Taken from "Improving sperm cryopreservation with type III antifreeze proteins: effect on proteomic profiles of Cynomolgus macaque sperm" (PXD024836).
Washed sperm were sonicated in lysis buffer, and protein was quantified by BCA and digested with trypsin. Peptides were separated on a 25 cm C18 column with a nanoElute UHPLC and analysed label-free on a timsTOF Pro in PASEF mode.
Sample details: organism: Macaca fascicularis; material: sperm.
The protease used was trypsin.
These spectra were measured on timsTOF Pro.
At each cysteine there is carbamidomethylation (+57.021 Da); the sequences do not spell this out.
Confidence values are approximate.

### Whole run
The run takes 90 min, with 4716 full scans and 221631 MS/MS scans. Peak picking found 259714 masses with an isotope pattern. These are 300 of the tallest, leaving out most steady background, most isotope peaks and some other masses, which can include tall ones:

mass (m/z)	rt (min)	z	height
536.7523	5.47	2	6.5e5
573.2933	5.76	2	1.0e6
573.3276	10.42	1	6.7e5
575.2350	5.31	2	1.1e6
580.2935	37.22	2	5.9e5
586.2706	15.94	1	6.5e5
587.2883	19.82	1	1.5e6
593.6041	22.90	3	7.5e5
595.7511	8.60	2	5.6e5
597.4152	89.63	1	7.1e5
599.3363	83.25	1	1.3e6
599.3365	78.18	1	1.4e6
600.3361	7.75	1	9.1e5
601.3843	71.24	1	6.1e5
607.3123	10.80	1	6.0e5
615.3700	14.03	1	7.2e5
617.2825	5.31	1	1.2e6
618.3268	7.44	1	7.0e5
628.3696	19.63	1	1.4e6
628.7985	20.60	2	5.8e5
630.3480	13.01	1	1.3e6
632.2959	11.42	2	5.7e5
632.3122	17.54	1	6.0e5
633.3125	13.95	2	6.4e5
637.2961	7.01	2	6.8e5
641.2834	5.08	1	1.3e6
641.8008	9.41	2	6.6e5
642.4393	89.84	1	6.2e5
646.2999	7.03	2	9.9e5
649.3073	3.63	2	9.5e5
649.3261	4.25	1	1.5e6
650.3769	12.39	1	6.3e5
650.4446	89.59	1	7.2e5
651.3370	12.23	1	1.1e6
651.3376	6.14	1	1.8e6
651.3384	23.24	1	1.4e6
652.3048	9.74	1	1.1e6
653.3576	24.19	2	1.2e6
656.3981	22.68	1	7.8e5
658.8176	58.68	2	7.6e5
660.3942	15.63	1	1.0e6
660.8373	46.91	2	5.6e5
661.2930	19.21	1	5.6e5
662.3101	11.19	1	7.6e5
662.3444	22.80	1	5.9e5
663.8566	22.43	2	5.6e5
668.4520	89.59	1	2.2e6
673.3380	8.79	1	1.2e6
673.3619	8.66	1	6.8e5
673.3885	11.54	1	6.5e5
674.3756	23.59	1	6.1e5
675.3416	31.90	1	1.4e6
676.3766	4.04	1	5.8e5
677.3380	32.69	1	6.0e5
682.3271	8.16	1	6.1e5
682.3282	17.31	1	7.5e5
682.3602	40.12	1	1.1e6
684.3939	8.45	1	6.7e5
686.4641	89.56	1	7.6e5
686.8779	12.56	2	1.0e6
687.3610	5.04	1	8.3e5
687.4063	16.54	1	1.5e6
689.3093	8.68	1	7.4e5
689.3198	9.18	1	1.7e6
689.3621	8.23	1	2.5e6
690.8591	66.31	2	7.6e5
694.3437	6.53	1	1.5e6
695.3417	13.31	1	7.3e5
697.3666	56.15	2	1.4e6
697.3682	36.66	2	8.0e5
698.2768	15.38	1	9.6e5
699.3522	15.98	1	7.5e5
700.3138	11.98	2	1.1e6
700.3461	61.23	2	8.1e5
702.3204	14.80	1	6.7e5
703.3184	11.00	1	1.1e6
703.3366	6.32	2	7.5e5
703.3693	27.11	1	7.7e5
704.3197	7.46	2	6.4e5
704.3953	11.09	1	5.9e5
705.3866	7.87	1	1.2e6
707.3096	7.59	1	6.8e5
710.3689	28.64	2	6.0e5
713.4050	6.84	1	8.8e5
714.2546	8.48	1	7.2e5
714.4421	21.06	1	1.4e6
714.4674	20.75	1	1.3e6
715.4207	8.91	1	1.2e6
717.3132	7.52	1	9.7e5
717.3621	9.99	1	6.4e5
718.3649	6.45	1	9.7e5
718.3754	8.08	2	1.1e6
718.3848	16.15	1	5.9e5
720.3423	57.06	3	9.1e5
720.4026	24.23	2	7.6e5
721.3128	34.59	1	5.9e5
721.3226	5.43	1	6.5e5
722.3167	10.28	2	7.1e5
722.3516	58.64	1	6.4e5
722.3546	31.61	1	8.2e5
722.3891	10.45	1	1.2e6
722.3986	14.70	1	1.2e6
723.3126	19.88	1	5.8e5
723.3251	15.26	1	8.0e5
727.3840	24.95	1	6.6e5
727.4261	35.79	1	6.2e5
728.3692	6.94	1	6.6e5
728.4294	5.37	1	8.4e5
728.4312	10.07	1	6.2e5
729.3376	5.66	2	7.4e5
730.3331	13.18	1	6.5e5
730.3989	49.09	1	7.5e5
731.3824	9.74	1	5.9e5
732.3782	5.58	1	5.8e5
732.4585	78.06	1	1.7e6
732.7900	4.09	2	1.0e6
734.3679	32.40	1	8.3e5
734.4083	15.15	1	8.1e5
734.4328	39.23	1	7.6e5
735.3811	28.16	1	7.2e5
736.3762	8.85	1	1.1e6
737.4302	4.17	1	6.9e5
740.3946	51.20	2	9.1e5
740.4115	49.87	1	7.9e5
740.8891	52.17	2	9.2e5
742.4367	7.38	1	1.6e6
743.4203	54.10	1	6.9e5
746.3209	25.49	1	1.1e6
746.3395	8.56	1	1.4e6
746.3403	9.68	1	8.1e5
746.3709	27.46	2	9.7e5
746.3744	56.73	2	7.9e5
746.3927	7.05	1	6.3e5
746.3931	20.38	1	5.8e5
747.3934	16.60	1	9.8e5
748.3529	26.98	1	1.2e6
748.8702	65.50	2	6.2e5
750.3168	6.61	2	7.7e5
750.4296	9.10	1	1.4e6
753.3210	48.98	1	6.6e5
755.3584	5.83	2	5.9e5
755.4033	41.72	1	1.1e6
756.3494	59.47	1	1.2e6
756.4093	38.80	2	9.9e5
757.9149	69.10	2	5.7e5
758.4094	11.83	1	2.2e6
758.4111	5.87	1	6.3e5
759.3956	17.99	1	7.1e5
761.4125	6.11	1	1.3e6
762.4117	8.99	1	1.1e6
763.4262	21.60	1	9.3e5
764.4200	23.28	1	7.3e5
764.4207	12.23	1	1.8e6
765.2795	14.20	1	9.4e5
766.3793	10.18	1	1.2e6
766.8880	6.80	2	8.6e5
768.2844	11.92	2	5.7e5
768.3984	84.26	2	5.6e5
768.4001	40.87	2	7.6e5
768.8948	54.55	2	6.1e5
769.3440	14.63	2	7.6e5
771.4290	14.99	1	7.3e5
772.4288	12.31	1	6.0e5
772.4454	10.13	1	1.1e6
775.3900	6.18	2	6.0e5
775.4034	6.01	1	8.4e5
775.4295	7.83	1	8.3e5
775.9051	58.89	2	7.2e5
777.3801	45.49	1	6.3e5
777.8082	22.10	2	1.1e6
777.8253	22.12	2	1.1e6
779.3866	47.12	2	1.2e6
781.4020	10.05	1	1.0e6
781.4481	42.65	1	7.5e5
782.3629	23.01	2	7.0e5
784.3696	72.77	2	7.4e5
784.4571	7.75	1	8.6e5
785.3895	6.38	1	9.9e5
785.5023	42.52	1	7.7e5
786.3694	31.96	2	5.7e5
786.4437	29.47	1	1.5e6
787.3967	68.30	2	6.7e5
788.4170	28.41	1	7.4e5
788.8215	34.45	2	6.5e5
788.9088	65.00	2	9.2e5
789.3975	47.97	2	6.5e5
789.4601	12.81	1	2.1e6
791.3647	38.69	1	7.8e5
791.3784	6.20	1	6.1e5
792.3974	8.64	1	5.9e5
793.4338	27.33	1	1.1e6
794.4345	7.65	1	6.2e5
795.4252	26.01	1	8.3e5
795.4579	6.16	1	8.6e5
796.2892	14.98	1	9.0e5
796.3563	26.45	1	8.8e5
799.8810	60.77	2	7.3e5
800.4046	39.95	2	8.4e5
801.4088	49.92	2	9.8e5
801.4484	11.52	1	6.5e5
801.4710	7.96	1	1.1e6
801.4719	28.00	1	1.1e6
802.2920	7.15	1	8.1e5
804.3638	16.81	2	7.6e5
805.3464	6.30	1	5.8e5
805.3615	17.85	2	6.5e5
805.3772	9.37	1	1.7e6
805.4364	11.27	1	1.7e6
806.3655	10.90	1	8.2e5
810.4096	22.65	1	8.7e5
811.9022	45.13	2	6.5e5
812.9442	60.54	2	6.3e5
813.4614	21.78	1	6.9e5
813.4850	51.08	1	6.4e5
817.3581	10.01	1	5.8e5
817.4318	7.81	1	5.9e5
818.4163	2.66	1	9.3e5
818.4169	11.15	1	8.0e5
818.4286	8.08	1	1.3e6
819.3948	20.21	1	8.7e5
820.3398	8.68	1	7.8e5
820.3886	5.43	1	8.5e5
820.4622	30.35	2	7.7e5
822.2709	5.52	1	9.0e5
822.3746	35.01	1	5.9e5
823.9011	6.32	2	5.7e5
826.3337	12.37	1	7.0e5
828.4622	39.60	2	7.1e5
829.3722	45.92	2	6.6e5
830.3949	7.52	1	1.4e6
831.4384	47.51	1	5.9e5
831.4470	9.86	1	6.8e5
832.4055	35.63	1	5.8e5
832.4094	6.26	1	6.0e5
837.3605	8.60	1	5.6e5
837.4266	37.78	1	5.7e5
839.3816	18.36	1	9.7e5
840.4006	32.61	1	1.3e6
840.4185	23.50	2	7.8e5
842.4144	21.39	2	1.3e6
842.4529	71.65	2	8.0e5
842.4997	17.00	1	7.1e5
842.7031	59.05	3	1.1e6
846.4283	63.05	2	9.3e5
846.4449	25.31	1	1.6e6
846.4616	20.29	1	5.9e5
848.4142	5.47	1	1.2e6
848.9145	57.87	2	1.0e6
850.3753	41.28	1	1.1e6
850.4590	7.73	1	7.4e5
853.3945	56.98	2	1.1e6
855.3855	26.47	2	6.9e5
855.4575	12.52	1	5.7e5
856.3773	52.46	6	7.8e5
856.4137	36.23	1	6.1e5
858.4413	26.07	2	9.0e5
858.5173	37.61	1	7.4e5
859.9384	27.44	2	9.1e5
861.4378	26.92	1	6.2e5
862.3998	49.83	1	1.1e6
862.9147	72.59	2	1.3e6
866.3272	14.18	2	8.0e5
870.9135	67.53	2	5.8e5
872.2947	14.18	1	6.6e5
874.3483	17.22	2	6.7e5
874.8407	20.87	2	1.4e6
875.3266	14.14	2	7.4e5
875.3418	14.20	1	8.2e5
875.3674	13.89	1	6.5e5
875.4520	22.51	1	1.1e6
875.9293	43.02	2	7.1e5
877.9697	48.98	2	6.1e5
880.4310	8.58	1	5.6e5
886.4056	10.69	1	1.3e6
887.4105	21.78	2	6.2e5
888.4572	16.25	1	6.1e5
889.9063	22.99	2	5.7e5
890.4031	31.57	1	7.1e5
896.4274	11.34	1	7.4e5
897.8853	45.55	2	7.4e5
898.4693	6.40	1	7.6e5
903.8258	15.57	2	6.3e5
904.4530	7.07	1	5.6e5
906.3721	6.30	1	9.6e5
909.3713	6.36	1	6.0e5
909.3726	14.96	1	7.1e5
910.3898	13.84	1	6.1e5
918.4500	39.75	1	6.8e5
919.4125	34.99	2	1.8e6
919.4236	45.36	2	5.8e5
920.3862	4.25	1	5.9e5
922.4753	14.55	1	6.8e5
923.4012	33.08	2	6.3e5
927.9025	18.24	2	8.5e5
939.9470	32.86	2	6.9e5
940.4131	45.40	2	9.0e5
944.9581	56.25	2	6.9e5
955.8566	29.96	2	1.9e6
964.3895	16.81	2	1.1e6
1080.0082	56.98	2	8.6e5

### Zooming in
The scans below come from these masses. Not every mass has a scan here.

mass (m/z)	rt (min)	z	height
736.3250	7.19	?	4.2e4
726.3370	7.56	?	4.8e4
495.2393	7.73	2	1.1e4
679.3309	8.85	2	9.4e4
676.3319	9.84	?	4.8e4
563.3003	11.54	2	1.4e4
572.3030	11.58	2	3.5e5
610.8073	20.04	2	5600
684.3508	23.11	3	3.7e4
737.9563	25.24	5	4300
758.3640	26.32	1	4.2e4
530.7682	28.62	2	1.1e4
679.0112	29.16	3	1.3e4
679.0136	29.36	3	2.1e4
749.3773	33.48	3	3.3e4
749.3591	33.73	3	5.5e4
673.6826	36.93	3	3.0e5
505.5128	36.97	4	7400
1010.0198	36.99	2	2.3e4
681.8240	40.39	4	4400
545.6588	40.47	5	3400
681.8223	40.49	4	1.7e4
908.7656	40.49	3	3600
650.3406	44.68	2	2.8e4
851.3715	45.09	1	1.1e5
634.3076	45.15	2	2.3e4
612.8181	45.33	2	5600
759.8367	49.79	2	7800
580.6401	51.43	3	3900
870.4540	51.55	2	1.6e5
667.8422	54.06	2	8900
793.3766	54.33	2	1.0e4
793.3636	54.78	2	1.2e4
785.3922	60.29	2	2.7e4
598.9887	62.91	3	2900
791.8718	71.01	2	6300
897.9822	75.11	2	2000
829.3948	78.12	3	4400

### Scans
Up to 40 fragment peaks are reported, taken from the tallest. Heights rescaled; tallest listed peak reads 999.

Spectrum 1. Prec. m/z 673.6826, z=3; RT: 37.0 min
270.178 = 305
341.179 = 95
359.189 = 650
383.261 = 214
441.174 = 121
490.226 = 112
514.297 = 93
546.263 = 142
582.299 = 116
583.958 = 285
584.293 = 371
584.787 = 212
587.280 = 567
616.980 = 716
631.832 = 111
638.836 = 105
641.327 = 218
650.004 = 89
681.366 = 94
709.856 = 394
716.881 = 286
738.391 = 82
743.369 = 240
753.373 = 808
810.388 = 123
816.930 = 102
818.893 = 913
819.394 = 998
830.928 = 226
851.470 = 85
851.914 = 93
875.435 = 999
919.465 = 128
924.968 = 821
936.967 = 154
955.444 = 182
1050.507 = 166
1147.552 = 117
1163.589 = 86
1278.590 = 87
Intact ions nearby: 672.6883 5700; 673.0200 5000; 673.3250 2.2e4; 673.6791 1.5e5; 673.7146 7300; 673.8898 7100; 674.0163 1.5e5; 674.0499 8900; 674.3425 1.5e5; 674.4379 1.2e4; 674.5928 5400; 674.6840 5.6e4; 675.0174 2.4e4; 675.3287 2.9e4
Assigned peaks: 270.178 is b3, 341.179 is y3-H2O, 359.189 is y3, 383.261 is b4, 441.174 is PMPD internal, 490.226 is y4, 514.297 is b5, 583.958 is y16+++, 584.293 is y16+++ isotope, 584.787 is y11++, 587.280 is y5, 616.980 is y17+++, 638.836 is b12++, 641.327 is y12++, 650.004 is y18+++, 709.856 is y13++, 716.881 is b14++, 738.391 is b7, 743.369 is y7, 753.373 is y14++, 818.893 is y15++, 819.394 is y15++ isotope, 830.928 is b16++, 851.470 is b8, 875.435 is y16++, 924.968 is y17++, 936.967 is b18++, 955.444 is y9
Shortlist:
1. AVVLMSHLGRPDGVPMPDK: secure

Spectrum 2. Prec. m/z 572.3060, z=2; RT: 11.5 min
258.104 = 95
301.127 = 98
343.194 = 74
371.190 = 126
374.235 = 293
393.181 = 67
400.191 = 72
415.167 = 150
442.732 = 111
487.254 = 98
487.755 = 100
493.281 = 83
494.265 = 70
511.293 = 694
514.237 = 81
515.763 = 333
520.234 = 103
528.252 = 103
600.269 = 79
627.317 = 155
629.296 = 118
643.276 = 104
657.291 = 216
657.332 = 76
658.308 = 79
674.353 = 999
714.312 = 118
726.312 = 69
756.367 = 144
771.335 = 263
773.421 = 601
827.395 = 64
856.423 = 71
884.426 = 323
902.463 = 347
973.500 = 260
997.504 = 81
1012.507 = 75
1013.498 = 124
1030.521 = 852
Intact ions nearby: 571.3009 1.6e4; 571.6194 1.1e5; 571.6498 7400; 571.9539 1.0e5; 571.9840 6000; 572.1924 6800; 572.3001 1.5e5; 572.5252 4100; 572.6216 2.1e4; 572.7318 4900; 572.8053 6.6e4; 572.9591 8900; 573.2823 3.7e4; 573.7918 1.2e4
Assigned peaks: 258.104 is GAE internal, 301.127 is YH internal, 343.194 is a4, 371.190 is b4, 374.235 is y3, 400.191 is VYH internal, 415.167 is YHN internal, 442.732 is y7-H2O++, 487.254 is y8++, 487.755 is y8++ isotope, 493.281 is y4-H2O, 494.265 is y4-NH3, 511.293 is y4, 514.237 is VYHN internal, 515.763 is y9++, 528.252 is YHNL internal, 657.332 is y5-NH3, 674.353 is y5, 773.421 is y6, 902.463 is y7, 973.500 is y8, 997.504 is b9, 1012.507 is y9-H2O, 1013.498 is y9-NH3, 1030.521 is y9
Shortlist:
1. IGAEVYHNLK: secure

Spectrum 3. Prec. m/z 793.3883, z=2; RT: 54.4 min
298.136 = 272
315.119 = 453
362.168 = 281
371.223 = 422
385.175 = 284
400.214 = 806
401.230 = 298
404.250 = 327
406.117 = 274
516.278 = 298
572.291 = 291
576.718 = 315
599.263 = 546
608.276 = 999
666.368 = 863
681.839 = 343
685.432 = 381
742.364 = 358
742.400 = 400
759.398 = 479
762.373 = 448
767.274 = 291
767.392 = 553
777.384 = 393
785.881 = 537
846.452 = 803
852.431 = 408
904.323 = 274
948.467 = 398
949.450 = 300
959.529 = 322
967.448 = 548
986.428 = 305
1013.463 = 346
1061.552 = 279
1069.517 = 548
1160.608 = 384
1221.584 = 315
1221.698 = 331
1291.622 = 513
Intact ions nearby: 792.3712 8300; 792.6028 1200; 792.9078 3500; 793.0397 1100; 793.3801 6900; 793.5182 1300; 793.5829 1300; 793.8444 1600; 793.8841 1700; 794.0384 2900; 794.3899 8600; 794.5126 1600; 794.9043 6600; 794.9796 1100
Assigned peaks: 371.223 is b4, 404.250 is y4, 608.276 is y11++, 852.431 is y8, 949.450 is y9-H2O
Shortlist:
1. TGVLM[+15.9949]TDSDFVSAVK: outside chance

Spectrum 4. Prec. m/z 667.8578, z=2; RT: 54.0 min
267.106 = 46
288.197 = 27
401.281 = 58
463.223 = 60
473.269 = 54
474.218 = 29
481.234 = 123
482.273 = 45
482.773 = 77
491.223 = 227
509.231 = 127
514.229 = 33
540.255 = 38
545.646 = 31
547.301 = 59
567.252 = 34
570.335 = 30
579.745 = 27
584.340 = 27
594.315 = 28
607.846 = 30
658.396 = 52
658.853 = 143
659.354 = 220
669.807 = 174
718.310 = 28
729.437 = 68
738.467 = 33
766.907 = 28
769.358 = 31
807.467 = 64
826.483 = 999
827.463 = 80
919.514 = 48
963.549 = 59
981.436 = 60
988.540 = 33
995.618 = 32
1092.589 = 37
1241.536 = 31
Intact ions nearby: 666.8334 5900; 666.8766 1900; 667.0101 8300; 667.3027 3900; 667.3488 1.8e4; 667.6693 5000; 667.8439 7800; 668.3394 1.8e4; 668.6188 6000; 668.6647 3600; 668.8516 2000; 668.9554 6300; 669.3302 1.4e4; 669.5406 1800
Assigned peaks: 267.106 is EH internal, 288.197 is y2, 401.281 is y3, 481.234 is a4, 482.273 is y8++, 491.223 is b4-H2O, 509.231 is b4, 570.335 is y4-NH3, 658.396 is y5, 658.853 is p-H2O++, 659.354 is p-NH3++, 729.437 is y6, 826.483 is y7, 963.549 is y8, 1092.589 is y9
Shortlist:
1. ELEHPAAWLLR: secure

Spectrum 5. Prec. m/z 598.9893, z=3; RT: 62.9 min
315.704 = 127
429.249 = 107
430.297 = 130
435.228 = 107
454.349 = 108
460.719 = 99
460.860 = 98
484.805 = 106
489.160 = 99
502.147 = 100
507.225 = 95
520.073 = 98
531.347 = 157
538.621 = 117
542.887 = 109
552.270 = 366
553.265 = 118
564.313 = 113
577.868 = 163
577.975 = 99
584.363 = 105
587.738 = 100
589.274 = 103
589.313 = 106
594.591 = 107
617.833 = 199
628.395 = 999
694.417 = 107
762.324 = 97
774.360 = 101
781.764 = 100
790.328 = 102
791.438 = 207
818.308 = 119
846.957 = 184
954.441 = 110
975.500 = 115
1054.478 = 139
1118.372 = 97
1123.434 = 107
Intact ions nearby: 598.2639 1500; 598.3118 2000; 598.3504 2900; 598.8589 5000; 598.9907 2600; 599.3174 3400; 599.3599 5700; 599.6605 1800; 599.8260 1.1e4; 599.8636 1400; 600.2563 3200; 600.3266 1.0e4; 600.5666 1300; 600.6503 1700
Assigned peaks: 430.297 is y4, 531.347 is y5, 628.395 is y6, 1054.478 is b9
Shortlist:
1. SQDVLHSWTIPTLGLK: favoured

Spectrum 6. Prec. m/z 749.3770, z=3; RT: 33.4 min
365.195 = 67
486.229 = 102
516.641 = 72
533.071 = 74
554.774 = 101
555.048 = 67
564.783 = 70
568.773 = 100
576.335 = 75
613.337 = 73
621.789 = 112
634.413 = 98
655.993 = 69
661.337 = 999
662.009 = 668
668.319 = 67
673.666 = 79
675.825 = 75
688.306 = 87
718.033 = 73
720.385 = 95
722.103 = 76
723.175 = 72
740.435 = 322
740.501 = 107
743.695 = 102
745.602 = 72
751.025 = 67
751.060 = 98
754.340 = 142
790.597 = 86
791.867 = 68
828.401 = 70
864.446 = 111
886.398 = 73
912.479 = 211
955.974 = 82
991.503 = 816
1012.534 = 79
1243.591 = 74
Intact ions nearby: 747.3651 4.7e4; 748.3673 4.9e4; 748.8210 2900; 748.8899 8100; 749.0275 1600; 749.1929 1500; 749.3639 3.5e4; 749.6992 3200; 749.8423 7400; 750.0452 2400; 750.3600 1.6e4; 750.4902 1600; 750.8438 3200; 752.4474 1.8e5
Assigned peaks: 740.435 is y6, 743.695 is p-NH3+++, 912.479 is y8, 991.503 is y18++
Shortlist:
1. TYPASHDLHLAQGDPNQLLR: uncertain

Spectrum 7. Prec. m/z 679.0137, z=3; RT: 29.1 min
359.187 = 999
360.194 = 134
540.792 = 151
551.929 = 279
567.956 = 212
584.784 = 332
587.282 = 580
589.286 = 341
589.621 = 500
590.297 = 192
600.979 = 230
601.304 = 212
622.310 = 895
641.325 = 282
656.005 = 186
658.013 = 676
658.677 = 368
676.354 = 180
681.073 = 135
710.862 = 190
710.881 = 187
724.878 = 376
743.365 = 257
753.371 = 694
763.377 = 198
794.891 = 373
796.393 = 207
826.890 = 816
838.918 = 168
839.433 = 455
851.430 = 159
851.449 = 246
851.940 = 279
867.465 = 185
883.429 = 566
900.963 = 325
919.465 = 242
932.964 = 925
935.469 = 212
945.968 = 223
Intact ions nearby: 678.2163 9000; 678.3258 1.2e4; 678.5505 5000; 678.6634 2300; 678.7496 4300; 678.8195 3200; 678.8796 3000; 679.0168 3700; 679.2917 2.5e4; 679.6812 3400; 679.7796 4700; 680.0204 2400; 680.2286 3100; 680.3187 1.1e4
Relative to scan 1, the neutral mass is about 15.99 Da heavier. The peaks in common include that scan's y3, y5, y7, y11++, y12++ and y14++. Moved by the same mass, divided by the ion's charge: scan 1's b8 to 867.465, b14++ to 724.878, b16++ to 838.918, y15++ to 826.890, y16++ to 883.429.
Assigned peaks: 359.187 is y3, 540.792 is b10++, 584.784 is y11++, 587.282 is y5, 589.286 is y16+++, 589.621 is y16+++ isotope, 622.310 is y17+++, 641.325 is y12++, 724.878 is b14++, 743.365 is y7, 753.371 is y14++, 794.891 is y15-CH4SO++, 826.890 is y15++, 838.918 is b16++, 851.430 is y16-CH4SO++, 867.465 is b8, 883.429 is y16++, 900.963 is y17-CH4SO++, 932.964 is y17++
Shortlist:
1. AVVLM[+15.9949]SHLGRPDGVPMPDK: secure

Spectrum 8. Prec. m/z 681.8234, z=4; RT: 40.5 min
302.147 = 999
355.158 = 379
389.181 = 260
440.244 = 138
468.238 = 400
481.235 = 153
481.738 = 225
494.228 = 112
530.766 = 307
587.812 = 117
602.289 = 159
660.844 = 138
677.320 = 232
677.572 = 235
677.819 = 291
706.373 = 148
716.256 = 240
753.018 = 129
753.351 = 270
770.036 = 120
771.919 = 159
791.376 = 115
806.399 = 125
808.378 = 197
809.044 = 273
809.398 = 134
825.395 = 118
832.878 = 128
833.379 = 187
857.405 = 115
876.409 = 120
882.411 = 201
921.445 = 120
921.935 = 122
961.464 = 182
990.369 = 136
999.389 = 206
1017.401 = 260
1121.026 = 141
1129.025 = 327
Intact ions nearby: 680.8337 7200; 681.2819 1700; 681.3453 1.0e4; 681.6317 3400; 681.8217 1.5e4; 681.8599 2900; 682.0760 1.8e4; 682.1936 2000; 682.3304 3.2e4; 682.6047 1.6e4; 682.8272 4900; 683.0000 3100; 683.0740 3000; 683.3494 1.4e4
Assigned peaks: 302.147 is y2, 355.158 is b4, 389.181 is y3, 440.244 is a5, 468.238 is b5, 481.235 is b10++, 494.228 is PTGTH internal, 530.766 is b11++, 660.844 is b13++, 677.320 is p-H2O++++, 677.572 is p-NH3++++, 677.819 is p-NH3++++ isotope, 753.018 is y19+++, 753.351 is y19+++ isotope, 806.399 is b9-H2O, 808.378 is b22+++, 832.878 is y13++, 833.379 is y13++ isotope, 857.405 is y22+++, 876.409 is y23+++, 882.411 is y14++, 961.464 is b10, 999.389 is y8-H2O, 1017.401 is y8, 1129.025 is y19++
Shortlist:
1. PGAELPTGTHVLFLHHTECTHSPW: probable

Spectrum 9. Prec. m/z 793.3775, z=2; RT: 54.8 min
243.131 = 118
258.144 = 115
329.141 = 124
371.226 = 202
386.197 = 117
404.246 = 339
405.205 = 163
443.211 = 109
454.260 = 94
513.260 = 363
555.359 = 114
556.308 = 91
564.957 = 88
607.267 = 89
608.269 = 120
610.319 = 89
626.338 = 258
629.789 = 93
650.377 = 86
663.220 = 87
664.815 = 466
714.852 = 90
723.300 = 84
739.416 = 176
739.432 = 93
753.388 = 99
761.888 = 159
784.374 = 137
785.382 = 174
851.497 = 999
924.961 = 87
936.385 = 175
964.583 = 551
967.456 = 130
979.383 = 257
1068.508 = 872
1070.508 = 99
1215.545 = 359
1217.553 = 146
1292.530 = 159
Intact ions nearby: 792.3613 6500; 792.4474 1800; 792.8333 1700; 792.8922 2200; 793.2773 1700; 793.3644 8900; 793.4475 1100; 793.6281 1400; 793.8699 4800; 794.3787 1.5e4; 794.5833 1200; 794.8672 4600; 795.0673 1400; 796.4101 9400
Assigned peaks: 258.144 is b3, 371.226 is b4, 404.246 is y4, 454.260 is b5-CH4SO, 608.269 is y11++, 650.377 is y6, 664.815 is y12++, 784.374 is p-H2O++, 936.385 is b9, 967.456 is y9, 1068.508 is y10, 1215.545 is y11
Shortlist:
1. TGVLM[+15.9949]TDSDFVSAVK: probable

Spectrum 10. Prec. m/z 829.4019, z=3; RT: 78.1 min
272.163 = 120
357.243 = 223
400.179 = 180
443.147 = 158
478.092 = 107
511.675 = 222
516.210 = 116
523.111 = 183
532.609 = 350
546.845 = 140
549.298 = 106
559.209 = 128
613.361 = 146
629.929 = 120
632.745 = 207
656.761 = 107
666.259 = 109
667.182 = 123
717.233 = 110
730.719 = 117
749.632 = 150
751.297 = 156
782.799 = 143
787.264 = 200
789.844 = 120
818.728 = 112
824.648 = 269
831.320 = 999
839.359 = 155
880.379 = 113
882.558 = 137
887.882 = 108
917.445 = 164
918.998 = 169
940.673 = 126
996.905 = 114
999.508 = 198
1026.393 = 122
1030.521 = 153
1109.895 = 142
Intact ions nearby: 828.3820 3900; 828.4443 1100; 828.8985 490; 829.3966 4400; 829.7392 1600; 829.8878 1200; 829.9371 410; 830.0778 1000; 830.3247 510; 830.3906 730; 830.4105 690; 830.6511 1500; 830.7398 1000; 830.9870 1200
Assigned peaks: 357.243 is y3, 546.845 is y10++, 882.558 is y8, 887.882 is b16++, 918.998 is y17++
Shortlist:
1. CSEICGANHSFMPIVAELIPLK: uncertain

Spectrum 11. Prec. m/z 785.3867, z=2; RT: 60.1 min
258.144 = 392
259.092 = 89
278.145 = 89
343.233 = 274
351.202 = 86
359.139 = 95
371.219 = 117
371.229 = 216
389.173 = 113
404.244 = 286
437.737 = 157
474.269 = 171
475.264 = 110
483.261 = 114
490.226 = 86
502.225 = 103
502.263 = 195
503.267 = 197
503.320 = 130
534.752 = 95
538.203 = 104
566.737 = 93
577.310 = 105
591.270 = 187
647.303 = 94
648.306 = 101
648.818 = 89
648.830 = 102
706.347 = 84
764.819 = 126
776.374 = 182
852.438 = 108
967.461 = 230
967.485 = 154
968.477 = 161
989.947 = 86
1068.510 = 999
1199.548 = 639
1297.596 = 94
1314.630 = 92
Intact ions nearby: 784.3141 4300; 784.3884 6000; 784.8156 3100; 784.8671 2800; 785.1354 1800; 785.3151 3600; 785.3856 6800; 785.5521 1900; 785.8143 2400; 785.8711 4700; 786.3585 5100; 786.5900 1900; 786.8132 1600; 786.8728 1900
Compared with scan 9, this peptide measures about 15.98 Da lighter. Shared peaks include that scan's b3, b4, y4 and y10. Moved by the same mass: scan 9's y11 to 1199.548.
Assigned peaks: 258.144 is b3, 343.233 is a4, 371.229 is b4, 404.244 is y4, 474.269 is a5, 502.263 is b5, 503.320 is y5, 534.752 is y10++, 591.270 is y11-H2O++, 648.306 is y12-NH3++, 706.347 is y13++, 776.374 is p-H2O++, 852.438 is y8, 967.485 is y9, 1068.510 is y10, 1199.548 is y11
Shortlist:
1. TGVLMTDSDFVSAVK: secure

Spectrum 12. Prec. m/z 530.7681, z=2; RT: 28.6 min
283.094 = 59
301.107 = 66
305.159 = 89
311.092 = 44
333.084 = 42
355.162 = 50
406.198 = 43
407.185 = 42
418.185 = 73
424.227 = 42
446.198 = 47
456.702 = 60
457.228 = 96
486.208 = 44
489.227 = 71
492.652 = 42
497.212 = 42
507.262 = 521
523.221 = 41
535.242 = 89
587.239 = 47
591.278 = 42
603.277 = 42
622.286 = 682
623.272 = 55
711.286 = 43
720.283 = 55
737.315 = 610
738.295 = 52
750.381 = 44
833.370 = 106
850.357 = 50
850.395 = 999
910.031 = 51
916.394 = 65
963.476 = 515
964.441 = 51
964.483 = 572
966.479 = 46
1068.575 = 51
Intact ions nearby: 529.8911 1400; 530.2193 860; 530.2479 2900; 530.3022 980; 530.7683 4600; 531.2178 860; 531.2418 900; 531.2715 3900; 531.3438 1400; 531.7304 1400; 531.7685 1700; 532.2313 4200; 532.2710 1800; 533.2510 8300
Assigned peaks: 305.159 is y2-NH3, 507.262 is y4, 622.286 is y5, 720.283 is y6-NH3, 737.315 is y6, 833.370 is y7-NH3, 850.395 is y7, 963.476 is y8, 964.483 is y8 isotope
Shortlist:
1. PLLDDGQFR: secure

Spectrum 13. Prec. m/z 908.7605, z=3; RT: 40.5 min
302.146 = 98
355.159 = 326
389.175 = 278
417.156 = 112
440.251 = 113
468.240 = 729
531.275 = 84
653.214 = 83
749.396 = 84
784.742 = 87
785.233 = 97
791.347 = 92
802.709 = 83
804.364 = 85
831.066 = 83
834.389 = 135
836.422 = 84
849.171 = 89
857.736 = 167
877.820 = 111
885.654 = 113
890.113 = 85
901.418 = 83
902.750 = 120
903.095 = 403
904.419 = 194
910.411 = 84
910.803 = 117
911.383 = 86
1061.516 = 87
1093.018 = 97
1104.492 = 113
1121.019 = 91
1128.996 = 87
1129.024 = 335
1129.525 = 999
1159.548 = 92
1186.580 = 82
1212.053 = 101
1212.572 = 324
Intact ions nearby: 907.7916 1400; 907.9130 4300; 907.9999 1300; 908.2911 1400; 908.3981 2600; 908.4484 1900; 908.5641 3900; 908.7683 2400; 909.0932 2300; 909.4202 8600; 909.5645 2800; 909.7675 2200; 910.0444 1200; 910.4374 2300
Same neutral mass as scan 8, at another charge and at about the same time. The peaks in common include that scan's b4, b5, y2, y3 and y19++.
Assigned peaks: 302.146 is y2, 355.159 is b4, 389.175 is y3, 468.240 is b5, 902.750 is p-H2O+++, 903.095 is p-NH3+++, 1129.024 is y19++, 1159.548 is b21-H2O++, 1212.053 is b22++
Shortlist:
1. PGAELPTGTHVLFLHHTECTHSPW: uncertain

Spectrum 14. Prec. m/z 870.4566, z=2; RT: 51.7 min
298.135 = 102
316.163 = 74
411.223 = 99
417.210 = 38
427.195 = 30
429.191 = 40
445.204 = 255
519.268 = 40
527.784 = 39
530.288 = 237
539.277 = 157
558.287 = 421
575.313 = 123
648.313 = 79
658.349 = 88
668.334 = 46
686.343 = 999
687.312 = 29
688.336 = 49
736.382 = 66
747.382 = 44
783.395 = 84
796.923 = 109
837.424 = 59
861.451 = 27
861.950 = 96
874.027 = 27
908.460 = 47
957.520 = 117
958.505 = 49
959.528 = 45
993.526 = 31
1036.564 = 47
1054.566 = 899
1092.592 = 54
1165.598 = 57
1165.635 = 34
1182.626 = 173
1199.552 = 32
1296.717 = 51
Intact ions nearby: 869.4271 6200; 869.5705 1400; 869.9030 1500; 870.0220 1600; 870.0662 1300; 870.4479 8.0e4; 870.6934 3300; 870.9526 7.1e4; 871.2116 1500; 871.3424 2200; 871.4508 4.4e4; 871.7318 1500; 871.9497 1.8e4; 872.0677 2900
Assigned peaks: 298.135 is PAE internal, 316.163 is b3, 411.223 is PAEI internal, 417.210 is a4, 427.195 is b4-H2O, 429.191 is VEEA internal, 445.204 is b4, 519.268 is y5, 527.784 is y10++, 530.288 is a5, 539.277 is PAEIQ internal, 558.287 is b5, 648.313 is y6, 658.349 is a6, 668.334 is b6-H2O, 686.343 is b6, 747.382 is y7, 783.395 is b7, 796.923 is y15++, 861.451 is p-H2O++, 861.950 is p-NH3++, 957.520 is y9, 993.526 is b9, 1036.564 is y10-H2O, 1054.566 is y10, 1092.592 is b10, 1165.598 is y11-NH3, 1182.626 is y11
Shortlist:
1. FPAEIQPPLVEEATAK: secure

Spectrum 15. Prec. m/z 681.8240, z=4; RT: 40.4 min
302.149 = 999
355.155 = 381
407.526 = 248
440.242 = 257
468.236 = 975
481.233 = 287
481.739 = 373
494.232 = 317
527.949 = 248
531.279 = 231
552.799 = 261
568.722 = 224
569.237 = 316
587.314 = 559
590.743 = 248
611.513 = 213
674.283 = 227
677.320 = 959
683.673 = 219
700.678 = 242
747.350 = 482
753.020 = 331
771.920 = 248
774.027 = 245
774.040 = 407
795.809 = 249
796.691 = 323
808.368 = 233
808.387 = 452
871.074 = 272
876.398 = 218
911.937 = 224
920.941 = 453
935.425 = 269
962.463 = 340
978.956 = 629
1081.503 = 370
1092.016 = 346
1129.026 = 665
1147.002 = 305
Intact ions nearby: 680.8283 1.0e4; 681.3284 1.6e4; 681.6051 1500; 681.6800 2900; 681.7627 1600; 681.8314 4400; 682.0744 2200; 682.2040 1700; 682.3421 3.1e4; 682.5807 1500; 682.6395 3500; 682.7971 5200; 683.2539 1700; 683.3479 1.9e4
The same precursor as scan 8 and at about the same time. The peaks in common include that scan's b4, b5, b10++, b22+++, y2, y19++ and y19+++.
Assigned peaks: 302.149 is y2, 355.155 is b4, 468.236 is b5, 481.233 is b10++, 494.232 is PTGTH internal, 568.722 is y9-H2O++, 587.314 is b12++, 677.320 is p-H2O++++, 753.020 is y19+++, 808.387 is b22+++, 1129.026 is y19++
Shortlist:
1. PGAELPTGTHVLFLHHTECTHSPW: uncertain

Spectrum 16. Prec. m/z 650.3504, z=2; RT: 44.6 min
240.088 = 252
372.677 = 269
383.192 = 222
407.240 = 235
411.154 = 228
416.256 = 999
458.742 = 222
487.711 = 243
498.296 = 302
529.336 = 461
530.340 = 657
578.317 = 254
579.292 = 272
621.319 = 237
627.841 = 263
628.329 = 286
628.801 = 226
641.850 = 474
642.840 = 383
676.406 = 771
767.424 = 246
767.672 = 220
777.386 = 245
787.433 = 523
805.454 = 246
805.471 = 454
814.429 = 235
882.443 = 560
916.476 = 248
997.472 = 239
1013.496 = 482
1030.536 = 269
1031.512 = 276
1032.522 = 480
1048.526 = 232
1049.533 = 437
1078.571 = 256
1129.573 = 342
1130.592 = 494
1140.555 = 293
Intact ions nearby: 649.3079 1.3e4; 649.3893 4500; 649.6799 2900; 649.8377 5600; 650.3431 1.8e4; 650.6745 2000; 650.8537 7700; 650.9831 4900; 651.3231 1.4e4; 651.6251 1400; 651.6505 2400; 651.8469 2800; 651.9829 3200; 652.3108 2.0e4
Assigned peaks: 416.256 is y3, 458.742 is y7++, 529.336 is y4, 676.406 is y5, 787.433 is y6, 916.476 is y7, 1013.496 is y8-NH3
Shortlist:
1. GIVNEQ[-17.0265]FLLQR: favoured

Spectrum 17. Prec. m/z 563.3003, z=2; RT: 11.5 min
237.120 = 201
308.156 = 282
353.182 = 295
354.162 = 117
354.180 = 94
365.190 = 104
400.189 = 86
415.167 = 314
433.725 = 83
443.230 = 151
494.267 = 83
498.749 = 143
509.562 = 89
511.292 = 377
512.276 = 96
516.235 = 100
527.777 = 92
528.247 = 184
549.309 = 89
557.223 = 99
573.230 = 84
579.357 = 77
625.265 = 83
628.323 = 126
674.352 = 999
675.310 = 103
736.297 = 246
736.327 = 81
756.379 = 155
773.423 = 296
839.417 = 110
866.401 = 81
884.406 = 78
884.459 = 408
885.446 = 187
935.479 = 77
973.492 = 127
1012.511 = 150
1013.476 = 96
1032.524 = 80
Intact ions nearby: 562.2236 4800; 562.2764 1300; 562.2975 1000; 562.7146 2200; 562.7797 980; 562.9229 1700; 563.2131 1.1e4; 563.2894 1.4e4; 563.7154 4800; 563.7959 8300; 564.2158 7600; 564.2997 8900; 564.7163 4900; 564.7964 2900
Against scan 2, the neutral mass is about 18.01 Da lighter. Recurring here: scan 2's y4, y5 and y6. Shifted by that mass: scan 2's b4 to 353.182, y7 to 884.459, y9 to 1012.511.
Assigned peaks: 353.182 is b4, 365.190 is HNL internal, 415.167 is YHN internal, 433.725 is y7-H2O++, 494.267 is y4-NH3, 511.292 is y4, 674.352 is y5, 773.423 is y6, 866.401 is b8, 884.459 is y7, 1012.511 is y9
Shortlist:
1. IGAE[-18.0106]VYHNLK: probable

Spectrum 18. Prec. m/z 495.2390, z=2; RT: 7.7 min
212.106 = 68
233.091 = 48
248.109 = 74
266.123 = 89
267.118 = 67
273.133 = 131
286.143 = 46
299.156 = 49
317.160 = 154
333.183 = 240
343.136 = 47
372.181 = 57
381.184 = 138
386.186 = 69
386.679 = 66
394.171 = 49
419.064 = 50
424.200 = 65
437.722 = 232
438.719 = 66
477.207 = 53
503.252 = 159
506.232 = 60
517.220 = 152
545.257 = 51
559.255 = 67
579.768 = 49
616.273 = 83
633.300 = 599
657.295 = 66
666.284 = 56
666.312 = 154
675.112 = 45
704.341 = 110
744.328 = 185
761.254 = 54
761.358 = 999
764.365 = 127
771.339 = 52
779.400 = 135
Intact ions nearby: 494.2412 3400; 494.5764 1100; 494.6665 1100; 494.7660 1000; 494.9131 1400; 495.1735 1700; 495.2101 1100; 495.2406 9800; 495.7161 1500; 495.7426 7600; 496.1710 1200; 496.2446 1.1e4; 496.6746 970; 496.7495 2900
Assigned peaks: 266.123 is GAH internal, 286.143 is b3, 317.160 is y5++, 333.183 is y3, 372.181 is y7-H2O++, 381.184 is y7++, 437.722 is y8++, 616.273 is y5-NH3, 633.300 is y5, 657.295 is b6, 704.341 is y6, 744.328 is b7, 761.358 is y7
Shortlist:
1. DLGAHYSAR: secure

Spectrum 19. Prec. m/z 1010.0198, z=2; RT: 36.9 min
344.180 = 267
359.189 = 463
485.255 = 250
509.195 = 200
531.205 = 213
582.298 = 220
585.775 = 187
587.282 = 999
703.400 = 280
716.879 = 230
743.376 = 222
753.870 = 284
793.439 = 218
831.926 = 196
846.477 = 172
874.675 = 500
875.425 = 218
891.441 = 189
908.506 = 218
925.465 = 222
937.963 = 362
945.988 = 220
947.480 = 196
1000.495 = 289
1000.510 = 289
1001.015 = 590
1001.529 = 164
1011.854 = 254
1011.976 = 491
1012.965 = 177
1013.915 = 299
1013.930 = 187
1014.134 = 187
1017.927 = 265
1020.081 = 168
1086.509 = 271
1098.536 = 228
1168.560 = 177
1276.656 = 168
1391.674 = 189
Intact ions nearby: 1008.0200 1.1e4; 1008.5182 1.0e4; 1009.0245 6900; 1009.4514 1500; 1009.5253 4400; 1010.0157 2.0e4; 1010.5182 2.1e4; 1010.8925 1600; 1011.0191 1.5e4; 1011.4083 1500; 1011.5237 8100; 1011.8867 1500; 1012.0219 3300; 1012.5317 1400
The same neutral mass as scan 1, in a different charge state and at about the same time. Shared peaks include scan 1's b14++, y3, y5, y7 and y16++.
Assigned peaks: 359.189 is y3, 587.282 is y5, 716.879 is b14++, 743.376 is y7, 875.425 is y16++, 908.506 is b9, 1001.015 is p-H2O++, 1001.529 is p-NH3++, 1168.560 is y11, 1276.656 is b12
Shortlist:
1. AVVLMSHLGRPDGVPMPDK: probable

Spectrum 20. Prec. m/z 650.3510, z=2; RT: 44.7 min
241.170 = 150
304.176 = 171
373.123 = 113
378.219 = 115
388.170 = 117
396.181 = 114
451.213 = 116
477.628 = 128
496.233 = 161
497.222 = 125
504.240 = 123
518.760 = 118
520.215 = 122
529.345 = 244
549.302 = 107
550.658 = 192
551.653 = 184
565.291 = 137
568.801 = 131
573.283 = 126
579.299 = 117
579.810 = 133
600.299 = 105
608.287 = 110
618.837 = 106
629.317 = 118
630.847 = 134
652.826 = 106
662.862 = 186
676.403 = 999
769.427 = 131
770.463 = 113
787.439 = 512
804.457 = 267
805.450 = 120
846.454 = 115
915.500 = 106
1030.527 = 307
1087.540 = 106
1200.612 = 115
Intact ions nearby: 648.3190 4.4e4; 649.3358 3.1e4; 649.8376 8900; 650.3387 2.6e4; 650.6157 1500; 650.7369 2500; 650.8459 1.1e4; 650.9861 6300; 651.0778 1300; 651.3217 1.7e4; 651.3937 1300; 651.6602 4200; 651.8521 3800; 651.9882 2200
Assigned peaks: 496.233 is b5, 529.345 is y4, 565.291 is y9++, 676.403 is y5, 787.439 is y6-NH3, 804.457 is y6, 915.500 is y7-H2O, 1030.527 is y8
Shortlist:
1. GIVN[-17.0265]EQFLLQR: outside chance

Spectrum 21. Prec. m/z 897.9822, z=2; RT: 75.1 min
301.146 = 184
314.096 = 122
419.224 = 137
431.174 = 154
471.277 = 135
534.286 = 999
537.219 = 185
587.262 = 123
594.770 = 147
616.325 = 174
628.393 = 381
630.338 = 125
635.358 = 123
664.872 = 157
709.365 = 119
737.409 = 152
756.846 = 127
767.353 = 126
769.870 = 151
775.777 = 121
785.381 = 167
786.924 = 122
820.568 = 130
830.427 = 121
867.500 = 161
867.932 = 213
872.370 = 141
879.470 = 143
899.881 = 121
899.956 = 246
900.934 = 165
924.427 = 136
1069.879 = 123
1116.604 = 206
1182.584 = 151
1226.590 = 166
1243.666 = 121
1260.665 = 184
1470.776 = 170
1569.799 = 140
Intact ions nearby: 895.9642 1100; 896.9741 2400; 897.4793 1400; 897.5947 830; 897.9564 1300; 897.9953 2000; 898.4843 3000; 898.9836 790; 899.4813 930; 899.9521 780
Assigned peaks: 314.096 is b3-NH3, 628.393 is y6, 767.353 is b7
Shortlist:
1. SQDVLHSWTIPTLGLK: uncertain

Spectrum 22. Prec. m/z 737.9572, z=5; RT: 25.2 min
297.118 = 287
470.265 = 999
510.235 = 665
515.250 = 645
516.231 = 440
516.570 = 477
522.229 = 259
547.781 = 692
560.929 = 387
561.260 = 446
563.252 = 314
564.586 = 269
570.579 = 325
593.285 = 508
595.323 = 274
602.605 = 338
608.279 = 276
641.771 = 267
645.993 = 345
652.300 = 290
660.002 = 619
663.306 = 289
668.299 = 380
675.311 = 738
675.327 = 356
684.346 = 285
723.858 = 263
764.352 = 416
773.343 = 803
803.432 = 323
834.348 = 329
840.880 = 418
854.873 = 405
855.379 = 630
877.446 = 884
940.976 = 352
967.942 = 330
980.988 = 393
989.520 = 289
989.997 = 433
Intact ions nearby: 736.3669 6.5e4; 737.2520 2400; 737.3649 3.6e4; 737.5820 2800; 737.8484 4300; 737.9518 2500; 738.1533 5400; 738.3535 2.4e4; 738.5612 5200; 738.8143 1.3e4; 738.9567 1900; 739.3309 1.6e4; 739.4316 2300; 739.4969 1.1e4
Assigned peaks: 470.265 is y4, 515.250 is b5, 547.781 is y10++, 593.285 is b11++, 602.605 is b17+++, 652.300 is b6, 660.002 is y19+++, 663.306 is b13-H2O++, 675.327 is y13-NH3++, 764.352 is b15-H2O++, 773.343 is b15++, 803.432 is y7, 854.873 is b16++, 855.379 is b16++ isotope, 940.976 is y18++, 980.988 is y19-NH3++
Shortlist:
1. RSEAAHPTTPHSASDYPQSVSLQSGPGHYAVPTPR: uncertain

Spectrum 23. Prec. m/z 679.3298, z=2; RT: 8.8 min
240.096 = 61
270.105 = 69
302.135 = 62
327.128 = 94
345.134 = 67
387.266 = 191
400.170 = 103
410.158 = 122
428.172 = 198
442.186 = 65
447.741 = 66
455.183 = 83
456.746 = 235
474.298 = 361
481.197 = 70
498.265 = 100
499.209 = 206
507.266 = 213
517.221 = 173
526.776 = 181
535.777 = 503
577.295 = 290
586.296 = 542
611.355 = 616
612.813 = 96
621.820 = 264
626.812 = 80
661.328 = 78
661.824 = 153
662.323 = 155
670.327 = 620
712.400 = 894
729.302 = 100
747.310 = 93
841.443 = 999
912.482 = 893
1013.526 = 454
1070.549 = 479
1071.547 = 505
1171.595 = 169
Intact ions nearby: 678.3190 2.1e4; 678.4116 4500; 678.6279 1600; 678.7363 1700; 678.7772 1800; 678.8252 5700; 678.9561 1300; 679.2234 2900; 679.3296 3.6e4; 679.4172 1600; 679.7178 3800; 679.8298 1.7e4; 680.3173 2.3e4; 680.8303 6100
Assigned peaks: 270.105 is b3-H2O, 327.128 is b4-H2O, 345.134 is b4, 387.266 is y3, 428.172 is b5-H2O, 447.741 is y8-H2O++, 455.183 is ETHS internal, 456.746 is y8++, 474.298 is y4, 498.265 is y9-H2O++, 499.209 is b6-H2O, 507.266 is y9++, 517.221 is b6, 526.776 is y10-H2O++, 535.777 is y10++, 577.295 is y11-H2O++, 586.296 is y11++, 611.355 is y5, 612.813 is y12-H2O++, 621.820 is y12++, 670.327 is p-H2O++, 712.400 is y6, 729.302 is b8-H2O, 747.310 is b8, 841.443 is y7, 912.482 is y8, 1013.526 is y9, 1070.549 is y10, 1071.547 is y10 isotope, 1171.595 is y11
Shortlist:
1. DATGTAETHSLVR: secure

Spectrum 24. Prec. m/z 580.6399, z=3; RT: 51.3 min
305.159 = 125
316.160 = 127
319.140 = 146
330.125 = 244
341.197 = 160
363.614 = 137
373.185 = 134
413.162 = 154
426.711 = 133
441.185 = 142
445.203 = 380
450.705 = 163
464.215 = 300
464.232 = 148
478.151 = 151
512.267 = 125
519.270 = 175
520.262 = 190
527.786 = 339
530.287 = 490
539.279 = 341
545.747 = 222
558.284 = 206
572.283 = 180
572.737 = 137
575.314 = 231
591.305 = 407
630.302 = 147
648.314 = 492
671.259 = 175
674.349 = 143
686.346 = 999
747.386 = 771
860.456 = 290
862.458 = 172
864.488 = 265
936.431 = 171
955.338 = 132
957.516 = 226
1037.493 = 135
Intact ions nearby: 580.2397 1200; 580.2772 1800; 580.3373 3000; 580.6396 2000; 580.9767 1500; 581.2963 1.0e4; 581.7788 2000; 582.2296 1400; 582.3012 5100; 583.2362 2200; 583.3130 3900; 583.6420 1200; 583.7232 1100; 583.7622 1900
The same neutral mass as scan 14, in a different charge state and at about the same time. The peaks in common include that scan's b4, b5, b6, y5, y6, y7, y9 and y10++.
Assigned peaks: 316.160 is b3, 330.125 is EEA internal, 445.203 is b4, 519.270 is y5, 527.786 is y10++, 530.287 is a5, 539.279 is PAEIQ internal, 558.284 is b5, 630.302 is y6-H2O, 648.314 is y6, 686.346 is b6, 747.386 is y7, 860.456 is y8, 957.516 is y9
Shortlist:
1. FPAEIQPPLVEEATAK: secure

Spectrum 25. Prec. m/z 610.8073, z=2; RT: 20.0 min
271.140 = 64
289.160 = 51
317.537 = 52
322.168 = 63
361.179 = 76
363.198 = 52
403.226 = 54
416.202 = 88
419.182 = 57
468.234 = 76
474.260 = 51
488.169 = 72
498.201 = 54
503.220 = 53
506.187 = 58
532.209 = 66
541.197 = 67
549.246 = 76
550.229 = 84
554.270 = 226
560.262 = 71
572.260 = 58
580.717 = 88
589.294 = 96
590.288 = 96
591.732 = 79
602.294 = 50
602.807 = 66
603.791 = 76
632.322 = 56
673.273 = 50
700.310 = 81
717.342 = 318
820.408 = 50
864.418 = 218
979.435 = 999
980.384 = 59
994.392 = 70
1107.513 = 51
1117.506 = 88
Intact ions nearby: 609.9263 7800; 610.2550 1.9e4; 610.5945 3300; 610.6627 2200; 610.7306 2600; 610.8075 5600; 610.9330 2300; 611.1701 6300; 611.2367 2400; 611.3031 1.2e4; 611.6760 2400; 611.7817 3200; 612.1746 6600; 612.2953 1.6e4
Assigned peaks: 403.226 is y3, 474.260 is y4, 506.187 is DFQD internal, 554.270 is y9++, 572.260 is y5-NH3, 589.294 is y5, 602.294 is p-NH3++, 632.322 is b5, 700.310 is y6-NH3, 717.342 is y6, 864.418 is y7, 979.435 is y8, 1107.513 is y9
Shortlist:
1. LKDFQDALDR: secure

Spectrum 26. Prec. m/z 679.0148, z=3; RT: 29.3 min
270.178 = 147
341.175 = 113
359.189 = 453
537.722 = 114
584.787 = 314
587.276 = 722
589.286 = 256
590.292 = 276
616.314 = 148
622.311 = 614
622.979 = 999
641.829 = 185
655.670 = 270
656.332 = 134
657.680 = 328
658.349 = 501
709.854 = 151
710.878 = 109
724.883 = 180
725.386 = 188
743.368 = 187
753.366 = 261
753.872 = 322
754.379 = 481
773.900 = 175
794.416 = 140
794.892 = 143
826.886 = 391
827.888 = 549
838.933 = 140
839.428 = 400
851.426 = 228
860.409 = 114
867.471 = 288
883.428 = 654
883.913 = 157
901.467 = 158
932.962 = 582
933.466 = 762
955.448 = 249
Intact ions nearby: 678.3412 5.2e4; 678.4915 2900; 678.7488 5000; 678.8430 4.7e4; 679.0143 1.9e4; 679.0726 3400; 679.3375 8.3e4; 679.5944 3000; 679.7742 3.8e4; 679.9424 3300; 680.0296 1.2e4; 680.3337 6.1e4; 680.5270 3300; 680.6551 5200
Same precursor as scan 7 and at about the same time. The peaks in common include that scan's y7, y11++, y14++, y15++, y16++, y16+++, y17++ and y17+++.
Assigned peaks: 270.178 is b3, 341.175 is y3-H2O, 359.189 is y3, 584.787 is y11++, 587.276 is y5, 589.286 is y16+++, 622.311 is y17+++, 657.680 is p-CH4SO+++, 709.854 is y13++, 724.883 is b14++, 725.386 is b14++ isotope, 743.368 is y7, 753.366 is y14++, 753.872 is y14++ isotope, 754.379 is b7, 794.892 is y15-CH4SO++, 826.886 is y15++, 838.933 is b16++, 851.426 is y16-CH4SO++, 867.471 is b8, 883.428 is y16++, 932.962 is y17++, 933.466 is y17++ isotope, 955.448 is y9
Shortlist:
1. AVVLM[+15.9949]SHLGRPDGVPMPDK: secure

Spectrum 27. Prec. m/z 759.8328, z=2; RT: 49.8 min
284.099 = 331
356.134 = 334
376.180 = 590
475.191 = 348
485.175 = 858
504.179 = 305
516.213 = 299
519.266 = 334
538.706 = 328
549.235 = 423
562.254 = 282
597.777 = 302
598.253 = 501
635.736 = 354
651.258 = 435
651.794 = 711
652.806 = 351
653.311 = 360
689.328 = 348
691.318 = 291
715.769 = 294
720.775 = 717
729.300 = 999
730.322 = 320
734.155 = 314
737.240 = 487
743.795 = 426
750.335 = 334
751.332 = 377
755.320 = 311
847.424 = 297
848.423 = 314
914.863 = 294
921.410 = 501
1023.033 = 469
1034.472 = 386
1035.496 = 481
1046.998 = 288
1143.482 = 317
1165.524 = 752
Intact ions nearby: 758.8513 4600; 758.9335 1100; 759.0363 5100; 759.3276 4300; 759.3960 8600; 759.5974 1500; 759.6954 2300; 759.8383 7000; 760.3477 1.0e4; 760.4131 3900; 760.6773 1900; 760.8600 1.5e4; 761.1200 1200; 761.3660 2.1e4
Assigned peaks: 376.180 is y3, 485.175 is b4, 562.254 is y4, 598.253 is b5, 651.794 is y10++, 729.300 is b6, 921.410 is y7, 1034.472 is y8, 1143.482 is b9, 1165.524 is y9
Shortlist:
1. TDHMLMVEWNDK: secure

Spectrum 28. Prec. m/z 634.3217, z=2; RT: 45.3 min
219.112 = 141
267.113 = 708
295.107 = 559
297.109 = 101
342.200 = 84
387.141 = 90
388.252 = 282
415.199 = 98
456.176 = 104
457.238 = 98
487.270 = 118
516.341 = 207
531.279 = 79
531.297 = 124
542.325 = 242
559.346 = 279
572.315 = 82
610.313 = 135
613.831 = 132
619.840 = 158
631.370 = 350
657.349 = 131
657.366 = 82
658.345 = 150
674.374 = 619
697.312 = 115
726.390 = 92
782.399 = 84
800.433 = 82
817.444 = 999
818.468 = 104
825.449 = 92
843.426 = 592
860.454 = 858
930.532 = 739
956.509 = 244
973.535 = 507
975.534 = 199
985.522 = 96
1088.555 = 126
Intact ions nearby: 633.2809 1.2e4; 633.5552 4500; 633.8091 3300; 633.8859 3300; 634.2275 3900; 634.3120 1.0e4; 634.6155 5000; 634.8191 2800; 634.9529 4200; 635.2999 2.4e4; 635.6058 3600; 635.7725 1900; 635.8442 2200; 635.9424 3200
Assigned peaks: 267.113 is a2, 295.107 is b2, 388.252 is y4, 457.238 is DK[+43.0058]GL internal, 487.270 is y8++, 542.325 is y5-NH3, 559.346 is y5, 657.349 is y6-NH3, 674.374 is y6, 843.426 is y7-NH3, 860.454 is y7, 956.509 is y8-NH3, 973.535 is y8
Shortlist:
1. YMIWDK[+43.0058]GLAK: probable

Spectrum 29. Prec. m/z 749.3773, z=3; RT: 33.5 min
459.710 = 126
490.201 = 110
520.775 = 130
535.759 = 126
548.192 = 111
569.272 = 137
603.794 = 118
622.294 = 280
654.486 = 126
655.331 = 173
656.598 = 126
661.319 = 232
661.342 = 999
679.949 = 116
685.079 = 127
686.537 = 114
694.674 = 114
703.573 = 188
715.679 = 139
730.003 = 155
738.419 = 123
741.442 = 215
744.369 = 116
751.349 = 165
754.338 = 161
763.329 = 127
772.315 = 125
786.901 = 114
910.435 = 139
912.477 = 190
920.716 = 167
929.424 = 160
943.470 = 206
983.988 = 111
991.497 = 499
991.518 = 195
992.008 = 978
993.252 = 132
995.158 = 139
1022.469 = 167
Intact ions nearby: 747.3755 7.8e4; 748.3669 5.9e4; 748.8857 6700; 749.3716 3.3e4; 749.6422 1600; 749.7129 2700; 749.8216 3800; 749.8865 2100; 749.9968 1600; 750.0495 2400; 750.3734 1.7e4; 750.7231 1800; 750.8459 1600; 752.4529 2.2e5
Assigned peaks: 520.775 is y9++, 603.794 is b11++, 661.342 is y18+++, 772.315 is b7, 786.901 is y14-NH3++, 912.477 is y8, 991.518 is y18++, 1022.469 is b9
Shortlist:
1. TYPASHDLHLAQGDPNQLLR: uncertain

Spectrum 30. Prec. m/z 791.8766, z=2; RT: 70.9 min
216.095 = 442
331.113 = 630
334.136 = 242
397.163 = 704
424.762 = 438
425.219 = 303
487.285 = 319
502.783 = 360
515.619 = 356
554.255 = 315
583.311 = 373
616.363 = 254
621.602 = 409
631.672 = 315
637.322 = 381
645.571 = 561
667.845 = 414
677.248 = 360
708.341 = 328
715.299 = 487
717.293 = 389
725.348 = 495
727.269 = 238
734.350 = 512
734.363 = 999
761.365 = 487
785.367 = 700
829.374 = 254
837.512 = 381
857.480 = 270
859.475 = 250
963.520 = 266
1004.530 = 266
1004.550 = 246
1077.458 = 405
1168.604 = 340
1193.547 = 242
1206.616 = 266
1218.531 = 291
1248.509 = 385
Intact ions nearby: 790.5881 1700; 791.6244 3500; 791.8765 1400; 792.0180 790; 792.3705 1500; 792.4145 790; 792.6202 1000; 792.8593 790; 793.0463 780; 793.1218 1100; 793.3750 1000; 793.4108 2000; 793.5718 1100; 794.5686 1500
Assigned peaks: nothing assigned
Shortlist: unknown

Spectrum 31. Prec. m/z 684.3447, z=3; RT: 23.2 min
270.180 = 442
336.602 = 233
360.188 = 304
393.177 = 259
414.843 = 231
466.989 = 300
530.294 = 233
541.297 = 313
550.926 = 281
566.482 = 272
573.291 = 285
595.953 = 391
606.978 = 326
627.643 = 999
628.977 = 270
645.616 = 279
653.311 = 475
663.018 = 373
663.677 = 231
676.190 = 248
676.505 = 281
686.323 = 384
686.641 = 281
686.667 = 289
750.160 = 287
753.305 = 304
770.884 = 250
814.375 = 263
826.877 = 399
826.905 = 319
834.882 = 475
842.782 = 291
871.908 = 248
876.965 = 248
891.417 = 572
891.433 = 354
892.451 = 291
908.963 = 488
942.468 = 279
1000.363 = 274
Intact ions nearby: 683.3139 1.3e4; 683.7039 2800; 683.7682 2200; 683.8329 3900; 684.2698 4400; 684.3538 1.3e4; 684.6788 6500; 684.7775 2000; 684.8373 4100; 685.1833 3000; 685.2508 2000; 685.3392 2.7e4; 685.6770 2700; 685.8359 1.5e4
Against scan 26, the neutral mass is about 15.99 Da heavier. Shared peaks include scan 26's b3. Moved by the same mass, divided by the ion's charge: scan 26's y15++ to 834.882, y16++ to 891.433.
Assigned peaks: 270.180 is b3, 530.294 is b5, 663.018 is p-CH4SO+++, 834.882 is y15++, 891.433 is y16++
Shortlist:
1. AVVLM[+15.9949]SHLGRPDGVPM[+15.9949]PDK: uncertain

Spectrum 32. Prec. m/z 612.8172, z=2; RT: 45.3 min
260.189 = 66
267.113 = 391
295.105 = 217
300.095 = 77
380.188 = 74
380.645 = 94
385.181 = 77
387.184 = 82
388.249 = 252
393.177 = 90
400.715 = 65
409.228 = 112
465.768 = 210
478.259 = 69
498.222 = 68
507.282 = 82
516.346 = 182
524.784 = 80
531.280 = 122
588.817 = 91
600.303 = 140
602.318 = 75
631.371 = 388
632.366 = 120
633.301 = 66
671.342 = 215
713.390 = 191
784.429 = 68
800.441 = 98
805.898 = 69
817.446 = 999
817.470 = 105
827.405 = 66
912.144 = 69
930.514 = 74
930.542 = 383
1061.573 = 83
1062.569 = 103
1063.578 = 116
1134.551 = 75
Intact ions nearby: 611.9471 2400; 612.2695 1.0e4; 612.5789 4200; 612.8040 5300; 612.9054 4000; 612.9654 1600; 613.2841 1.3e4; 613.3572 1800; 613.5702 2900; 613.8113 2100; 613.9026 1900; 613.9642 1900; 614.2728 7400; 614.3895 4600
Against scan 28, this peptide measures about 43.01 Da lighter. Shared peaks include that scan's b2 and y4. Shifted by that mass, divided by the ion's charge: that scan's y5 to 516.346, y6 to 631.371, y7 to 817.446, y8 to 930.542, y8++ to 465.768.
Assigned peaks: 267.113 is a2, 295.105 is b2, 388.249 is y4, 400.715 is y7-NH3++, 409.228 is y7++, 465.768 is y8++, 516.346 is y5, 531.280 is y9++, 631.371 is y6, 817.446 is y7, 930.542 is y8, 1061.573 is y9, 1062.569 is y9 isotope, 1063.578 is y9 2nd isotope
Shortlist:
1. YMIWDKGLAK: secure

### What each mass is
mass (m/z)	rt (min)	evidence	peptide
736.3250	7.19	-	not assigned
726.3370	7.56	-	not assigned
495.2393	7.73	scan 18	DLGAHYSAR
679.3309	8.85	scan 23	DATGTAETHSLVR
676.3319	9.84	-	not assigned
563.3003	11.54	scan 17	IGAE[-18.0106]VYHNLK
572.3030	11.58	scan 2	IGAEVYHNLK
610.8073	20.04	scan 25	LKDFQDALDR
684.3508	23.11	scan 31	AVVLM[+15.9949]SHLGRPDGVPM[+15.9949]PDK (uncertain)
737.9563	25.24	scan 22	RSEAAHPTTPHSASDYPQSVSLQSGPGHYAVPTPR (uncertain)
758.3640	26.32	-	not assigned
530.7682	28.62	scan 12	PLLDDGQFR
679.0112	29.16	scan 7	AVVLM[+15.9949]SHLGRPDGVPMPDK
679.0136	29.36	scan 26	AVVLM[+15.9949]SHLGRPDGVPMPDK
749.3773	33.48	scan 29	TYPASHDLHLAQGDPNQLLR (uncertain)
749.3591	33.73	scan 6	TYPASHDLHLAQGDPNQLLR (uncertain)
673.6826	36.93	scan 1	AVVLMSHLGRPDGVPMPDK
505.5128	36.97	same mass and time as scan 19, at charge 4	AVVLMSHLGRPDGVPMPDK
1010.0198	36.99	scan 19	AVVLMSHLGRPDGVPMPDK
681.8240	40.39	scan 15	PGAELPTGTHVLFLHHTECTHSPW (uncertain)
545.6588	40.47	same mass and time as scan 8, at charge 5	PGAELPTGTHVLFLHHTECTHSPW
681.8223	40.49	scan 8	PGAELPTGTHVLFLHHTECTHSPW
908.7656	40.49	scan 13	PGAELPTGTHVLFLHHTECTHSPW (uncertain)
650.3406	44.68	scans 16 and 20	GIVNEQ[-17.0265]FLLQR (uncertain)
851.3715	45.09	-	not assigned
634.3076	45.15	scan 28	YMIWDK[+43.0058]GLAK
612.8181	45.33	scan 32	YMIWDKGLAK
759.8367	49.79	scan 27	TDHMLMVEWNDK
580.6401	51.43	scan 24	FPAEIQPPLVEEATAK
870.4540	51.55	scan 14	FPAEIQPPLVEEATAK
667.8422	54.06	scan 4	ELEHPAAWLLR
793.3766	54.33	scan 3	TGVLM[+15.9949]TDSDFVSAVK (only a guess)
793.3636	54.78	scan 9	TGVLM[+15.9949]TDSDFVSAVK
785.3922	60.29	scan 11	TGVLMTDSDFVSAVK
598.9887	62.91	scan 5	SQDVLHSWTIPTLGLK (uncertain)
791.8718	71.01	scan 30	not assigned
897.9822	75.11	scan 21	SQDVLHSWTIPTLGLK (only a guess)
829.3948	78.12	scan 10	CSEICGANHSFMPIVAELIPLK (uncertain)